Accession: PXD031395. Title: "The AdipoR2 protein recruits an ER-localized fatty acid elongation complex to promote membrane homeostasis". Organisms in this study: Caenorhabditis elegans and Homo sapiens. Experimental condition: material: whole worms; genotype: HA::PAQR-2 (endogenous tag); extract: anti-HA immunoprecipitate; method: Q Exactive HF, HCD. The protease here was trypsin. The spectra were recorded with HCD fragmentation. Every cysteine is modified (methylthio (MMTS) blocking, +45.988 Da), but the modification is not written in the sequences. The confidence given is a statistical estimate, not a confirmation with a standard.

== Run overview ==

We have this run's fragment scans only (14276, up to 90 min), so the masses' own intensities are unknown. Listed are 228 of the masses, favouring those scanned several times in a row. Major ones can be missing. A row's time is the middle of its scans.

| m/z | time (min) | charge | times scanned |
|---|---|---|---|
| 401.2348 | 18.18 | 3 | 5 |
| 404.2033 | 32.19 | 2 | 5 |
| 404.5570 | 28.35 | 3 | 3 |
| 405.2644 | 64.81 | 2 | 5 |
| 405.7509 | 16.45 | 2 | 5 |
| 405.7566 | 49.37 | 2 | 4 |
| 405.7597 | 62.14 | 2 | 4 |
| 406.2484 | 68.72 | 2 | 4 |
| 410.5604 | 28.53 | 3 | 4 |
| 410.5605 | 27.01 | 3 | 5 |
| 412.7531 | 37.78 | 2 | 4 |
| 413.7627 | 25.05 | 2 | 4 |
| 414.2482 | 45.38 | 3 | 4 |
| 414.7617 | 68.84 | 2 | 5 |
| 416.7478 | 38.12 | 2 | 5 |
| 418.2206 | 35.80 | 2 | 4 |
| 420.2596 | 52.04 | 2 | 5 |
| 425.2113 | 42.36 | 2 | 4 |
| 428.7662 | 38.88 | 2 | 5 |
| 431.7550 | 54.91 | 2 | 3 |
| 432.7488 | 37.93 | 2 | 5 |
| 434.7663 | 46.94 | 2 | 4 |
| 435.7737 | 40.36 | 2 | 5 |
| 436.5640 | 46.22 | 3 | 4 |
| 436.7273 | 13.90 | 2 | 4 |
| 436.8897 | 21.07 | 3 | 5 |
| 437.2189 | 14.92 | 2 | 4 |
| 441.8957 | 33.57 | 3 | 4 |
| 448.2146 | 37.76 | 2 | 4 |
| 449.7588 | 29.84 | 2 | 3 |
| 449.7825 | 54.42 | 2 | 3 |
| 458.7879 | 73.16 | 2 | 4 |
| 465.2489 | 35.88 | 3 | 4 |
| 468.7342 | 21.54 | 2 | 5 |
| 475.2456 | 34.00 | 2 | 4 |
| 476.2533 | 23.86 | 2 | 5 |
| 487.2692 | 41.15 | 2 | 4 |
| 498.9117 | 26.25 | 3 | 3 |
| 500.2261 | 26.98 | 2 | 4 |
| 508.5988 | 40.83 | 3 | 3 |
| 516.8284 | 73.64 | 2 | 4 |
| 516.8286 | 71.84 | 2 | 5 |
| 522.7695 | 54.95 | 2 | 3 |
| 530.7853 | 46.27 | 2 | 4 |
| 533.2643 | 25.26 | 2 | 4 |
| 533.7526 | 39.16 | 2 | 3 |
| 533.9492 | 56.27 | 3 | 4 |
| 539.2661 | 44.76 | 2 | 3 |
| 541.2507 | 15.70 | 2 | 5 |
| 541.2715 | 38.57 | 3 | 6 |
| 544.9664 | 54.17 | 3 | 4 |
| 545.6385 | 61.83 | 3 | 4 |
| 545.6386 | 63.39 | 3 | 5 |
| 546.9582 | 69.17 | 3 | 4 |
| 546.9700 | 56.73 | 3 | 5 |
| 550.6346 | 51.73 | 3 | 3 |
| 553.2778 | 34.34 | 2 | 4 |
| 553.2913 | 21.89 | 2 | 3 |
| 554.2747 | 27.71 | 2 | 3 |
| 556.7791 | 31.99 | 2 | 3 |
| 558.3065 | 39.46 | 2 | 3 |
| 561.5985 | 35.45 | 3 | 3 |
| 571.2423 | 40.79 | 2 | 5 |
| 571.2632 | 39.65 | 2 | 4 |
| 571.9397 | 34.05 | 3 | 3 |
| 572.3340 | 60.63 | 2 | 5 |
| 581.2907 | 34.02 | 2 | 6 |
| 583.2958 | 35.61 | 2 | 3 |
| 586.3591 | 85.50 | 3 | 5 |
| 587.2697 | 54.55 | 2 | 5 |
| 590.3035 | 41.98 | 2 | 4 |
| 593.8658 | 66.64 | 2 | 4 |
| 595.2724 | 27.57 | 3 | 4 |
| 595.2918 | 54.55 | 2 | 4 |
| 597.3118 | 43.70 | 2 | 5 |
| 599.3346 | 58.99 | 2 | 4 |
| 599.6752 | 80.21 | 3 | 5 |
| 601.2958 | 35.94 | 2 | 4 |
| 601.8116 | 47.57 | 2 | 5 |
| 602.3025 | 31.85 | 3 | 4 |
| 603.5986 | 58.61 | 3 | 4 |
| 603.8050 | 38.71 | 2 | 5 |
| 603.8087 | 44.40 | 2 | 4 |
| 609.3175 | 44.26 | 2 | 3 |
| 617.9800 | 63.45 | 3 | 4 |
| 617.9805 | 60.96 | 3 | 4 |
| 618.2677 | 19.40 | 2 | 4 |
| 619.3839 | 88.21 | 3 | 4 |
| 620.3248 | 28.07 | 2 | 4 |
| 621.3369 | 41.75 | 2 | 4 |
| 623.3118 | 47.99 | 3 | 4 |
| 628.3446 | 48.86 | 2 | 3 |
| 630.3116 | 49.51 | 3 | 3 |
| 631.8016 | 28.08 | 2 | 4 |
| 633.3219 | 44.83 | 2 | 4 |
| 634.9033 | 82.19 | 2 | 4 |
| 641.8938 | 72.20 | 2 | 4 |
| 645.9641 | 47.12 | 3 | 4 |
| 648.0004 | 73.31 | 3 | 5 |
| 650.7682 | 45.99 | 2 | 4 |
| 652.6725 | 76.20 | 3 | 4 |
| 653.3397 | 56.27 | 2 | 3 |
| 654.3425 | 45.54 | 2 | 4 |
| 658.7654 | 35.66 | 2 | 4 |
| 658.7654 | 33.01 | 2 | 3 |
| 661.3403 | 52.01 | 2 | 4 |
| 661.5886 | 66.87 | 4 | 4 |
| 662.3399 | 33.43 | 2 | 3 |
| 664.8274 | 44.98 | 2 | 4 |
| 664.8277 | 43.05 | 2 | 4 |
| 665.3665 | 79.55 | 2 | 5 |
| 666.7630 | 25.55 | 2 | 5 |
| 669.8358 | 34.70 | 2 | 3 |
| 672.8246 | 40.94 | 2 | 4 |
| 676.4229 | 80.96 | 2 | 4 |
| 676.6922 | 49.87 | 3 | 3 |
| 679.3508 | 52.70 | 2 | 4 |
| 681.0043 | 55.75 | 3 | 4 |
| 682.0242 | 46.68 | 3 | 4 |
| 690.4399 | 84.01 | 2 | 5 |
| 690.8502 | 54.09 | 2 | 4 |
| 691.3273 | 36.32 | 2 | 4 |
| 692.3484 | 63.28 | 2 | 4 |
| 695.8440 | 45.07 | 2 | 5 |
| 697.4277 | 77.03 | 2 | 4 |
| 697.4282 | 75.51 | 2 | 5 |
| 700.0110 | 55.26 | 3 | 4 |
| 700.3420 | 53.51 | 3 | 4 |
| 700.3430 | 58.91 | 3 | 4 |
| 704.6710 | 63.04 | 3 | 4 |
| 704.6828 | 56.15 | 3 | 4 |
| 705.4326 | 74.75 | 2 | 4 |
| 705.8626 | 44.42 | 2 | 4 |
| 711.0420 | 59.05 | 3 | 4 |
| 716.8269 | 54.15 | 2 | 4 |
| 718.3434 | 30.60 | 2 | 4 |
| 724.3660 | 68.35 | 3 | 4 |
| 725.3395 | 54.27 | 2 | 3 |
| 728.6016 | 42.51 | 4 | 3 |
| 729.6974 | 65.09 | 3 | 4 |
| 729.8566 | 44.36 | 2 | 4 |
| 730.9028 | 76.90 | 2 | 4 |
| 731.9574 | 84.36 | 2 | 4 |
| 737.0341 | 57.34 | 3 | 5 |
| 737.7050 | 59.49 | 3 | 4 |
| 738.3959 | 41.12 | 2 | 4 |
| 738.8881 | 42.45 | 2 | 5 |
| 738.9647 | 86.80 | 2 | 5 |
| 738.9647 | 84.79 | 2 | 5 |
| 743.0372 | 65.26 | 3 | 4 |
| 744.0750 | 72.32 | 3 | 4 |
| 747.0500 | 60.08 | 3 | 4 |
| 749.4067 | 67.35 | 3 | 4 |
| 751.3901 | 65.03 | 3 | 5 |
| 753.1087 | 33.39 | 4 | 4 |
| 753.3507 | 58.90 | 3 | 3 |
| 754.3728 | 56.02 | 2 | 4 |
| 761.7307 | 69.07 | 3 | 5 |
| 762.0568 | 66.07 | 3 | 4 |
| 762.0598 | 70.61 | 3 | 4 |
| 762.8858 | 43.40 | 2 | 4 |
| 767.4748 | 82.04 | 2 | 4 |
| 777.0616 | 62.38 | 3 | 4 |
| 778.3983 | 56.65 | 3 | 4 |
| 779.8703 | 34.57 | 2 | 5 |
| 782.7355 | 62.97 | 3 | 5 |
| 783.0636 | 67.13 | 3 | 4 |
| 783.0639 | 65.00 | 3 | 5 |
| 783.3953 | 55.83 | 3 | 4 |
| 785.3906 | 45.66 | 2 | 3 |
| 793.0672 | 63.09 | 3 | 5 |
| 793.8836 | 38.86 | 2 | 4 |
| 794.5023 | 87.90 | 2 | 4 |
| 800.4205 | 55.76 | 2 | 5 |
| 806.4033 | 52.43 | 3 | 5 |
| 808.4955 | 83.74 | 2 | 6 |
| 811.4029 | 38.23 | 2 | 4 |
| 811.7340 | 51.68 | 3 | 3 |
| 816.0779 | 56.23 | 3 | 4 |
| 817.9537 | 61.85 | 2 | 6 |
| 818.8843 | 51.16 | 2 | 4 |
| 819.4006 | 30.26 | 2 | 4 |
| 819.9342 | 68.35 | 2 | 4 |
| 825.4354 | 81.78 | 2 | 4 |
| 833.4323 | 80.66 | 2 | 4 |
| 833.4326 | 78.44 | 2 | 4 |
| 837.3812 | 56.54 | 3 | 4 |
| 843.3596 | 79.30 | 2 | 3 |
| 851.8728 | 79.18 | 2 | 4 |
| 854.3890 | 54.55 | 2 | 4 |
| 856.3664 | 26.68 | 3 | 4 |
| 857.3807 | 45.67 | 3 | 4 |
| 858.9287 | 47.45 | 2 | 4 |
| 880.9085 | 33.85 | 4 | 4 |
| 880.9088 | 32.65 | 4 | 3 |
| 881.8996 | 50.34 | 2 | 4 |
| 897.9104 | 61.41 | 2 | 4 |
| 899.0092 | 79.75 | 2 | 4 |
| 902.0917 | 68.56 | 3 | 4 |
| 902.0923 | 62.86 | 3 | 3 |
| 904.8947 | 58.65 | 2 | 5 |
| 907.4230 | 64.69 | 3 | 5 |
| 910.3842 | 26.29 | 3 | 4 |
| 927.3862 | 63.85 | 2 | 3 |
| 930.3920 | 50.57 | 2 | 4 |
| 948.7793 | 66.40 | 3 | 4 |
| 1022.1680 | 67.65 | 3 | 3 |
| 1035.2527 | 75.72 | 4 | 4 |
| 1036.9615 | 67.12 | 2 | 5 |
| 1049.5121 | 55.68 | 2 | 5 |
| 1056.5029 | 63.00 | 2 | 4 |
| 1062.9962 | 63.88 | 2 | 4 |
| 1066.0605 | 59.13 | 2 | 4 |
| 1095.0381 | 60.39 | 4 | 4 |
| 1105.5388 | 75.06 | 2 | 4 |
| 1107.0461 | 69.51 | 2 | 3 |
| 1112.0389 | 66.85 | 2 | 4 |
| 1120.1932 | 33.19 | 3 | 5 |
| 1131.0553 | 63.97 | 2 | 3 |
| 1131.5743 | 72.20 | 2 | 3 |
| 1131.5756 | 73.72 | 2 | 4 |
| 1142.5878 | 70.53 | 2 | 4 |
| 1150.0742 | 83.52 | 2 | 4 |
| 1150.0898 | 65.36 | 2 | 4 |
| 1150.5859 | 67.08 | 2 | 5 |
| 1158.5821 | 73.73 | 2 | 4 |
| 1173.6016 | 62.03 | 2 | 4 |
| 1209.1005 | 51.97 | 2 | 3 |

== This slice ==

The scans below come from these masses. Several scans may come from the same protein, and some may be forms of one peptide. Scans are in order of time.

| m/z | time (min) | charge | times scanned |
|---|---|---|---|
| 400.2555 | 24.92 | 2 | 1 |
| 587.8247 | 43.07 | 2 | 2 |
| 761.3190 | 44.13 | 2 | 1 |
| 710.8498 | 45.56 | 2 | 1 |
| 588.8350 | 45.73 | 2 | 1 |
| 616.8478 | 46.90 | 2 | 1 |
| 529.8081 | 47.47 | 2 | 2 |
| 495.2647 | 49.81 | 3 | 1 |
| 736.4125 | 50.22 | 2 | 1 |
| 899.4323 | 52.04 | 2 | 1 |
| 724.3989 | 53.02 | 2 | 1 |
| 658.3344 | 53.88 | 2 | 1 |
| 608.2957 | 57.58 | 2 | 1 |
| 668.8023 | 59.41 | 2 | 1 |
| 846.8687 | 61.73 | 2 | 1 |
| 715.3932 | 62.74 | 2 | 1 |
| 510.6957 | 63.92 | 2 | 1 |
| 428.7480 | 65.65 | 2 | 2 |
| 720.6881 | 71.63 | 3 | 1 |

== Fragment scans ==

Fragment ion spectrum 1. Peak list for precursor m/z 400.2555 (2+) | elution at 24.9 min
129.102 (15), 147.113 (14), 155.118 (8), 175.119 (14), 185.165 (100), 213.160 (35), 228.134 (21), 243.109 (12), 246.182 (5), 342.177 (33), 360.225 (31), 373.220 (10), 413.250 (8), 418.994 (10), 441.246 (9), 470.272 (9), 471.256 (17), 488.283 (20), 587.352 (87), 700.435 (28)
Matched peaks:
147.11 y1 +K
246.18 y2 +V
360.23 y3 +N
488.28 y4 +Q
587.35 y5 +V
700.44 y6 +L
213.16 b2 +VL
129.10 y1-H2O
470.27 y4-H2O
471.26 y4-NH3
185.17 a2
228.13 VQ internal
243.11 QN internal
342.18 VQN internal
441.25 VQNV internal
Putative peptide: VLVQNVK (0.99)
Source protein: 60S ribosomal protein L32 (rpl-32, Q22716, Caenorhabditis elegans)

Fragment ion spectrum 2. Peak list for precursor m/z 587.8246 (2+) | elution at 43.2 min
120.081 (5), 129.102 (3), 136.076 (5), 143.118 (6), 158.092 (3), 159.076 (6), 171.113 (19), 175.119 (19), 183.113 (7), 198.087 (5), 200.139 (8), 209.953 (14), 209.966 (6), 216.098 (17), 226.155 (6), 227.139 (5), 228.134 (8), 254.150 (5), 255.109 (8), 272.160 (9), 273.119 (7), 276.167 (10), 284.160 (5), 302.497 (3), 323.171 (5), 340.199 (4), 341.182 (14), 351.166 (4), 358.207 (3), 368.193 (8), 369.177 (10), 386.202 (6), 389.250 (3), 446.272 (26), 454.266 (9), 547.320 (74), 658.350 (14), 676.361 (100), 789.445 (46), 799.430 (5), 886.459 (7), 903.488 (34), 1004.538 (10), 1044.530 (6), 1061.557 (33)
Matched peaks:
175.12 y1 +R
276.17 y2 +T
389.25 y3 +L
446.27 y4 +G
547.32 y5 +T
676.36 y6 +E
789.45 y7 +L
903.49 y8 +N
1004.54 y9 +T
1061.56 y10 +G
171.11 b2 +LG
272.16 b3 +T
386.20 b4 +N
158.09 y1-NH3
658.35 y6-H2O
886.46 y8-NH3
1044.53 y10-NH3
254.15 b3-H2O
368.19 b4-H2O
369.18 b4-NH3
143.12 a2
358.21 a4
159.08 GT internal
198.09 TN-H2O internal
200.14 NL-CO internal
216.10 TN internal
228.13 NL internal
255.11 GTN-H2O internal
273.12 GTN internal
Putative peptide: LGTNLETGLTR (0.99)
Source protein: Sodium/potassium-transporting ATPase subunit alpha (eat-6, Q27461, Caenorhabditis elegans)

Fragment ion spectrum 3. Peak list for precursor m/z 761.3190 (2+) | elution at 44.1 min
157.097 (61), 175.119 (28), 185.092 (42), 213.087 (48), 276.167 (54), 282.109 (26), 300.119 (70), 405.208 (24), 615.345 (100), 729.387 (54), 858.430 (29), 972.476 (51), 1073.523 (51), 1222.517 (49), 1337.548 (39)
Matched peaks:
175.12 y1 +R
276.17 y2 +T
405.21 y3 +E
615.35 y5 +PL
729.39 y6 +N
858.43 y7 +E
972.48 y8 +N
1073.52 y9 +T
1222.52 y10 +C
1337.55 y11 +D
185.09 b2 +SP
300.12 b3 +D
282.11 b3-H2O
157.10 a2
213.09 PD internal
Putative peptide: SPDCTNENPLETR (0.99)
Source protein: Sodium/potassium-transporting ATPase subunit alpha (eat-6, Q27461, Caenorhabditis elegans)

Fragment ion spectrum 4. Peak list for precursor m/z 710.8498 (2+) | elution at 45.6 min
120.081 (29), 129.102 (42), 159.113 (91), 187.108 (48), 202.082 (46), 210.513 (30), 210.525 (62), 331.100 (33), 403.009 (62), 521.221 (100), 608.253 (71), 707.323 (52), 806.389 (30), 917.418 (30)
Matched peaks:
521.22 y4
608.25 y5 +S
707.32 y6 +V
806.39 y7 +V
187.11 b2 +SV
129.10 y1-H2O
917.42 y8-NH3
159.11 a2
202.08 SN internal
Putative peptide: SVSNVQVVSPCQK (0.90)
Source protein: Phosphoethanolamine N-methyltransferase 2 (pmt-2, Q22993, Caenorhabditis elegans)

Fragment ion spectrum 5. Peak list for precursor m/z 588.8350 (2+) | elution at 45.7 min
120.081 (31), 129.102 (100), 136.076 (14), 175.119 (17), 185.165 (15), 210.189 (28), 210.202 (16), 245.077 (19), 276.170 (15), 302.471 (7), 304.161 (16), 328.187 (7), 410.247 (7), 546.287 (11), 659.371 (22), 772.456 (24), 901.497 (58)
Matched peaks:
175.12 y1 +R
304.16 y2 +E
546.29 y4 +LE
659.37 y5 +L
772.46 y6 +I
901.50 y7 +E
276.17 b2 +FK
120.08 imm F
Putative peptide: FKEILLEER (0.99)
Source protein: Phosphoethanolamine N-methyltransferase 2 (pmt-2, Q22993, Caenorhabditis elegans)

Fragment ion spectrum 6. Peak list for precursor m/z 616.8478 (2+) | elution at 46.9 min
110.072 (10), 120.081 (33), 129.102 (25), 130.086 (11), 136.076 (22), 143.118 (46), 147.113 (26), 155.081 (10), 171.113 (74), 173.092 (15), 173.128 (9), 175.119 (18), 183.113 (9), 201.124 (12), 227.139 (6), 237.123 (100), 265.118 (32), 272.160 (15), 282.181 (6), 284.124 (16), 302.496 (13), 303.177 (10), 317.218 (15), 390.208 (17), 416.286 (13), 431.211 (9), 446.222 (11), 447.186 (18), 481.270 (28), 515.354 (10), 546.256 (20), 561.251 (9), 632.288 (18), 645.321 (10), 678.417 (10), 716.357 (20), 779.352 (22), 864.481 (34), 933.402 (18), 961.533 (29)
Matched peaks:
147.11 y1 +K
317.22 y3 +AV
416.29 y4 +V
515.35 y5 +V
678.42 y6 +Y
864.48 y8 +GE
961.53 y9 +P
481.27 y9++
171.11 b2 +VA
272.16 b3 +T
129.10 y1-H2O
130.09 y1-NH3
143.12 a2
155.08 PG internal
173.09 AT internal
284.12 PGE internal
447.19 PGEY internal
546.26 PGEYV internal
645.32 PGEYVV internal
136.08 imm Y
Putative peptide: VATPGEYVVAVK (0.99)
Source protein: Calponin-homology (CH) domain-containing protein (fln-1, U4PBJ9, Caenorhabditis elegans)

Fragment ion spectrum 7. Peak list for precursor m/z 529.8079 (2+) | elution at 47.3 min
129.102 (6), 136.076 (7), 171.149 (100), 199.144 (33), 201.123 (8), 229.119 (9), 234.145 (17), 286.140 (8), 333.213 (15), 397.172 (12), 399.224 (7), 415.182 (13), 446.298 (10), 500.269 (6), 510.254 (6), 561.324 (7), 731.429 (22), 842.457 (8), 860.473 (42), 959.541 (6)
Matched peaks:
234.15 y2 +SK
333.21 y3 +V
446.30 y4 +I
561.32 y5 +D
731.43 y7 +GL
860.47 y8 +E
959.54 y9 +V
199.14 b2 +VV
129.10 y1-H2O
842.46 y8-H2O
171.15 a2
201.12 VE-CO internal
229.12 VE internal
286.14 VEG internal
399.22 VEGL internal
415.18 EGLD internal
Putative peptide: VVEGLDIVSK (0.99)
Source protein: Peptidyl-prolyl cis-trans isomerase 7 (cyn-7, P52015, Caenorhabditis elegans)

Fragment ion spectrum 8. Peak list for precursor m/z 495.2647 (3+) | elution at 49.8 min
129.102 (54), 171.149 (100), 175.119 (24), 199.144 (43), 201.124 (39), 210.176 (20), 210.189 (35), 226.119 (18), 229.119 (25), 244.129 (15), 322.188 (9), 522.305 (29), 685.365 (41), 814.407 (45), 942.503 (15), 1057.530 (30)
Matched peaks:
175.12 y1 +R
322.19 y2 +F
522.31 y4 +SI
685.37 y5 +Y
814.41 y6 +E
942.50 y7 +K
1057.53 y8 +D
199.14 b2 +VV
171.15 a2
201.12 SI internal
229.12 VE internal
244.13 DK internal
Putative peptide: VVVEDKEYSIFR (0.99)
Source protein: 10 kDa heat shock protein, mitochondrial (CELE_Y22D7AL.10, Q965Q1, Caenorhabditis elegans)

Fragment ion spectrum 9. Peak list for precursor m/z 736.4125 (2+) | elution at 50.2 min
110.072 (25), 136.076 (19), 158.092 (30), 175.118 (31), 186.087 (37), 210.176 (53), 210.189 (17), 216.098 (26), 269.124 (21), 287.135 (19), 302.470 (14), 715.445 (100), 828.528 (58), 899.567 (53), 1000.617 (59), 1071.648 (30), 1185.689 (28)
Matched peaks:
175.12 y1 +R
715.45 y7
828.53 y8 +I
899.57 y9 +A
1000.62 y10 +T
1071.65 y11 +A
1185.69 y12 +N
186.09 b2 +NA
287.14 b3 +T
269.12 b3-H2O
158.09 a2
216.10 TN internal
Putative peptide: NATNATAIGGTVIIR (0.99)
Source protein: Phosphoethanolamine N-methyltransferase 2 (pmt-2, Q22993, Caenorhabditis elegans)

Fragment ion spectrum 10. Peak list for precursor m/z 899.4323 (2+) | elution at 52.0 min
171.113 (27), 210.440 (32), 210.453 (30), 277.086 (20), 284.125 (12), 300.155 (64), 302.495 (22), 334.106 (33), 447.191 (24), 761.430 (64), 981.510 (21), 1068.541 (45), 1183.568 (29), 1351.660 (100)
Matched peaks:
761.43 y7
981.51 y9 +GY
1068.54 y10 +S
1183.57 y11 +D
1351.66 y13 +PA
171.11 b2 +LG
300.16 b3 +E
447.19 b4 +M(ox)
277.09 EM(ox) internal
284.13 PAD internal
334.11 GEM(ox) internal
Putative peptide: LGEM(ox)PADSGYPAYLAAR (0.90)
Source protein: V-type proton ATPase catalytic subunit A (vha-13, Q9XW92, Caenorhabditis elegans)

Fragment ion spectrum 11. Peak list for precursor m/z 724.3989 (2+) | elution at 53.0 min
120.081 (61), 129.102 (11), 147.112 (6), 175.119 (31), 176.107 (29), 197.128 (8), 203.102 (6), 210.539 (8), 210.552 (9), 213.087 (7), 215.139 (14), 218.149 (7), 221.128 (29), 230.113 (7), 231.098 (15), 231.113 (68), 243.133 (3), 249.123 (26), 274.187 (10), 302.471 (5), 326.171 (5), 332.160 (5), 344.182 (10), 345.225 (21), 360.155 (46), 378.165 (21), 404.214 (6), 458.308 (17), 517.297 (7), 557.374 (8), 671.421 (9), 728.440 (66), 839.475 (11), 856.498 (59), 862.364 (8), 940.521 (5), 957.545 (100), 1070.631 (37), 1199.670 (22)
Matched peaks:
175.12 y1 +R
274.19 y2 +V
345.23 y3 +A
458.31 y4 +I
557.37 y5 +V
671.42 y6 +N
728.44 y7 +G
856.50 y8 +Q
957.55 y9 +T
1070.63 y10 +L
1199.67 y11 +E
249.12 b2 +FT
378.17 b3 +E
839.48 y8-NH3
940.52 y9-NH3
231.11 b2-H2O
360.16 b3-H2O
221.13 a2
197.13 LT-H2O internal
203.10 TE-CO internal
213.09 TE-H2O internal
215.14 LT internal
230.11 TQ internal
231.10 TE internal
243.13 EL internal
326.17 TEL-H2O internal
344.18 TEL internal
120.08 imm F
Putative peptide: FTELTQGNVIAVR (0.99)
Source protein: Sodium/potassium-transporting ATPase subunit alpha (eat-6, Q27461, Caenorhabditis elegans)

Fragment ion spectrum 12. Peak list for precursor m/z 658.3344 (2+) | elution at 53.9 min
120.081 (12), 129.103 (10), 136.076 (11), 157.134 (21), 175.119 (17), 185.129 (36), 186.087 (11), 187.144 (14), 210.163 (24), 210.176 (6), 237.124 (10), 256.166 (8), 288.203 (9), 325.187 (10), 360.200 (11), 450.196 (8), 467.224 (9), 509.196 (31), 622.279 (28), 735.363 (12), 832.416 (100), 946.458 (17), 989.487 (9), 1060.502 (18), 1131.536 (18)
Matched peaks:
175.12 y1 +R
360.20 y3 +GQ
509.20 y4 +C
622.28 y5 +L
735.36 y6 +L
832.42 y7 +P
946.46 y8 +N
1060.50 y9 +N
1131.54 y10 +A
185.13 b2 +LA
256.17 b3 +A
467.22 b5-NH3
157.13 a2
186.09 AN internal
325.19 NPL internal
Putative peptide: LAANNPLLCGQR (0.99)
Source protein: V-type proton ATPase catalytic subunit A (vha-13, Q9XW92, Caenorhabditis elegans)

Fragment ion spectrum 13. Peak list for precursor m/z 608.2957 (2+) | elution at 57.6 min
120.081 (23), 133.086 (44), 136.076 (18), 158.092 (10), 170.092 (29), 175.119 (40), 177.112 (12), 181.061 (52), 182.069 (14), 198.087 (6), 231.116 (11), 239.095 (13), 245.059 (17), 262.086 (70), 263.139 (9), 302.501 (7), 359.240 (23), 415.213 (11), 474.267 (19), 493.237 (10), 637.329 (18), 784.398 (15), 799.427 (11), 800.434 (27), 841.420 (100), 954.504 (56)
Matched peaks:
175.12 y1 +R
359.24 y3 +LA
474.27 y4 +D
637.33 y5 +Y
784.40 y6 +F
841.42 y7 +G
954.50 y8 +I
262.09 b2 +NM(ox)
158.09 y1-NH3
198.09 b2-CH4SO
245.06 b2-NH3
120.08 imm F
136.08 imm Y
Putative peptide: NM(ox)IGFYDLAR (0.99)
Source protein: V-type proton ATPase catalytic subunit A (vha-13, Q9XW92, Caenorhabditis elegans)

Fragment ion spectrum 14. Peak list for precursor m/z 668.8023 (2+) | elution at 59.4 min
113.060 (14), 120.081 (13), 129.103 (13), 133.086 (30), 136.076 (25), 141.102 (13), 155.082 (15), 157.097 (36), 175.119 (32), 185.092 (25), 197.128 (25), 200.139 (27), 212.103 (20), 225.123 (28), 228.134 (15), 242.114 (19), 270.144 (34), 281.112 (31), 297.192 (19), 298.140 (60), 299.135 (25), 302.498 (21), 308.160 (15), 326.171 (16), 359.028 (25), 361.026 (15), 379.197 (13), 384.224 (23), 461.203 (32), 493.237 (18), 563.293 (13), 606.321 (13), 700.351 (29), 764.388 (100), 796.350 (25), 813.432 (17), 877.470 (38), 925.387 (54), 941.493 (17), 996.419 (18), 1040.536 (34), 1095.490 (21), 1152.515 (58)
Matched peaks:
175.12 y1 +R
796.35 y6
925.39 y7 +E
1095.49 y9 +GI
1152.52 y10 +G
185.09 b2 +SP
242.11 b3 +G
299.14 b4 +G
157.10 a2
212.10 PGG internal
228.13 GGI internal
120.08 imm F
Putative peptide: SPGGIEEPCFVR (0.98)
Source protein: Calponin-homology (CH) domain-containing protein (fln-1, U4PBJ9, Caenorhabditis elegans)

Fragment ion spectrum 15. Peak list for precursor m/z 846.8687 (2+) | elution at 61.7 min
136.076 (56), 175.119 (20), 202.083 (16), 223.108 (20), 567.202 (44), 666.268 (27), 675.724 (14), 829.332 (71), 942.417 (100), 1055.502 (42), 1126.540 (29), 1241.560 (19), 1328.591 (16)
Matched peaks:
175.12 y1 +R
666.27 y6
829.33 y7 +Y
942.42 y8 +I
1055.50 y9 +I
1241.56 y11 +DA
1328.59 y12 +S
567.20 b5
1126.54 b10
223.11 a2
202.08 SN internal
136.08 imm Y
Putative peptide: YSNSDAIIYVGCGER (0.99)
Source protein: V-type proton ATPase catalytic subunit A (vha-13, Q9XW92, Caenorhabditis elegans)

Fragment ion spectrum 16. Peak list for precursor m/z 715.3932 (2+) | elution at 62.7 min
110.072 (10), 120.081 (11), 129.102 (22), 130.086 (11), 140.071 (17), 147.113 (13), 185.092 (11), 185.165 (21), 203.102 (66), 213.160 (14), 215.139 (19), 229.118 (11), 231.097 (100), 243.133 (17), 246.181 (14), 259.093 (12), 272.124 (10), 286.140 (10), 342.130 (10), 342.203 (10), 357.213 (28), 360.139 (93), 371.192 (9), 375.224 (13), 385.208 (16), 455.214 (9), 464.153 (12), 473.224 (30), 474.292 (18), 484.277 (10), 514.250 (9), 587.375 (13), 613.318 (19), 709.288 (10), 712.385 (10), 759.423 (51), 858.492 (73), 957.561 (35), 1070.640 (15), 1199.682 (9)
Matched peaks:
147.11 y1 +K
246.18 y2 +V
375.22 y3 +E
474.29 y4 +V
587.38 y5 +I
759.42 y7 +GD
858.49 y8 +V
957.56 y9 +V
1070.64 y10 +L
1199.68 y11 +E
231.10 b2 +TE
360.14 b3 +E
473.22 b4 +L
129.10 y1-H2O
130.09 y1-NH3
357.21 y3-H2O
342.13 b3-H2O
455.21 b4-H2O
203.10 a2
185.17 LV-CO internal
213.16 LV internal
215.14 EL-CO internal
229.12 DI internal
243.13 EL internal
259.09 EE internal
272.12 VGD internal
286.14 GDI internal
342.20 ELV internal
371.19 VVGD internal
385.21 VGDI internal
Putative peptide: TEELVVGDIVEVK (0.99)
Source protein: Sodium/potassium-transporting ATPase subunit alpha (eat-6, Q27461, Caenorhabditis elegans)

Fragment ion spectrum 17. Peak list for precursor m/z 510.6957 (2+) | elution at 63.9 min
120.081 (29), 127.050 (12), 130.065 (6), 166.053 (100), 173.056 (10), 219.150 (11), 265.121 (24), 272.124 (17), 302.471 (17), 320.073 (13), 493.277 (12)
Matched peaks:
166.05 y1 +M(ox)
265.12 y2 +V
173.06 b2 +GD
272.12 b3 +V
120.08 imm F
Putative peptide: GDVFTCSVM(ox) (0.99)

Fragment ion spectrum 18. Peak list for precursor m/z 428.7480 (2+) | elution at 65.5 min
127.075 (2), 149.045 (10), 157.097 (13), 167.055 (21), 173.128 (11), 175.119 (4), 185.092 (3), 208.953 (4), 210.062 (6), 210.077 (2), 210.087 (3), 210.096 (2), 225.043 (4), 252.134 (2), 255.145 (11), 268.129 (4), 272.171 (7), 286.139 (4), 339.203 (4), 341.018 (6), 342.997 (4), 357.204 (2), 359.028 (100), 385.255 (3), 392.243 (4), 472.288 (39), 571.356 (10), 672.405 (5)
Matched peaks:
175.12 y1 +R
272.17 y2 +P
571.36 y5 +LSV
672.41 y6 +T
185.09 b2 +SP
286.14 b3 +T
255.15 y2-NH3
268.13 b3-H2O
157.10 a2
Putative peptide: SPTLSVPR (0.60)
Source protein: Max-like protein X (MLX, Q9UH92, Homo sapiens), if the peptide is right

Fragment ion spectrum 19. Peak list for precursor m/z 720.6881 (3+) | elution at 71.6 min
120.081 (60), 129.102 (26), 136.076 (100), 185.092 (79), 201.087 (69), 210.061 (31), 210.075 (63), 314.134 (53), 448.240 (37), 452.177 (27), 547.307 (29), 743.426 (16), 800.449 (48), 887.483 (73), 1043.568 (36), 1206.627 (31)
Matched peaks:
448.24 y4
547.31 y5 +V
743.43 y7 +PV
800.45 y8 +G
887.48 y9 +S
1043.57 y11 +GV
1206.63 y12 +Y
185.09 b2 +(ac)-AA
314.13 b3 +E
129.10 y1-H2O
201.09 AE internal
120.08 imm F
136.08 imm Y
Putative peptide: (ac)-AAESSYGFVYGVSGPVVTAEK (0.90)
Source protein: V-type proton ATPase catalytic subunit A (vha-13, Q9XW92, Caenorhabditis elegans)

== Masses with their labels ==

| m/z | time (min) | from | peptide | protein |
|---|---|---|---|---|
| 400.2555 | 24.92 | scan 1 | VLVQNVK | rpl-32 |
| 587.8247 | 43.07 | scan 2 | LGTNLETGLTR | eat-6 |
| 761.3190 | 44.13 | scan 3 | SPDCTNENPLETR | eat-6 |
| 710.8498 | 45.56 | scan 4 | SVSNVQVVSPCQK | pmt-2 |
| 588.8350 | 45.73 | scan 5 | FKEILLEER | pmt-2 |
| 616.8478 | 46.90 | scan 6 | VATPGEYVVAVK | fln-1 |
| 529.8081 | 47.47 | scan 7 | VVEGLDIVSK | cyn-7 |
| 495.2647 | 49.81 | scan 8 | VVVEDKEYSIFR | 10 kDa heat shock protein, mitochondrial (Q965Q1) |
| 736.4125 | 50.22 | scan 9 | NATNATAIGGTVIIR | pmt-2 |
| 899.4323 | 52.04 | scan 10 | LGEM(ox)PADSGYPAYLAAR | vha-13 |
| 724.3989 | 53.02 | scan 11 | FTELTQGNVIAVR | eat-6 |
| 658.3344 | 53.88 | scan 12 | LAANNPLLCGQR | vha-13 |
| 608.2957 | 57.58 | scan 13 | NM(ox)IGFYDLAR | vha-13 |
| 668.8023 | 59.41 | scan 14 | SPGGIEEPCFVR | fln-1 |
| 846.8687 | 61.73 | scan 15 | YSNSDAIIYVGCGER | vha-13 |
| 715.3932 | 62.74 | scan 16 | TEELVVGDIVEVK | eat-6 |
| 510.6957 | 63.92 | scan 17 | GDVFTCSVM(ox) | - |
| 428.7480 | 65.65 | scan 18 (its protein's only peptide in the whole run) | SPTLSVPR (uncertain) | MLX, if the peptide is right (rests on one peptide) |
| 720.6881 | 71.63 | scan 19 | (ac)-AAESSYGFVYGVSGPVVTAEK | vha-13 |

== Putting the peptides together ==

- Scans 2, 3, 11 and 16: 4 peptides of Sodium/potassium-transporting ATPase subunit alpha (eat-6, Q27461, Caenorhabditis elegans). These scans cover residues 33-43, 160-172, 206-218 and 436-448 of its 996 residues.
- Scans 4, 5 and 9: 3 peptides of Phosphoethanolamine N-methyltransferase 2 (pmt-2, Q22993, Caenorhabditis elegans). These scans cover residues 22-34, 90-104 and 378-386 of its 437 residues.
- Scans 6 and 14: 2 peptides of Calponin-homology (CH) domain-containing protein (fln-1, U4PBJ9, Caenorhabditis elegans). These scans cover residues 1603-1614 and 1915-1926 of its 2259 residues.
- Scans 10, 12, 13, 15 and 19: 5 peptides of V-type proton ATPase catalytic subunit A (vha-13, Q9XW92, Caenorhabditis elegans). These scans cover residues 2-22, 210-221, 255-269, 354-370 and 532-541 of its 606 residues.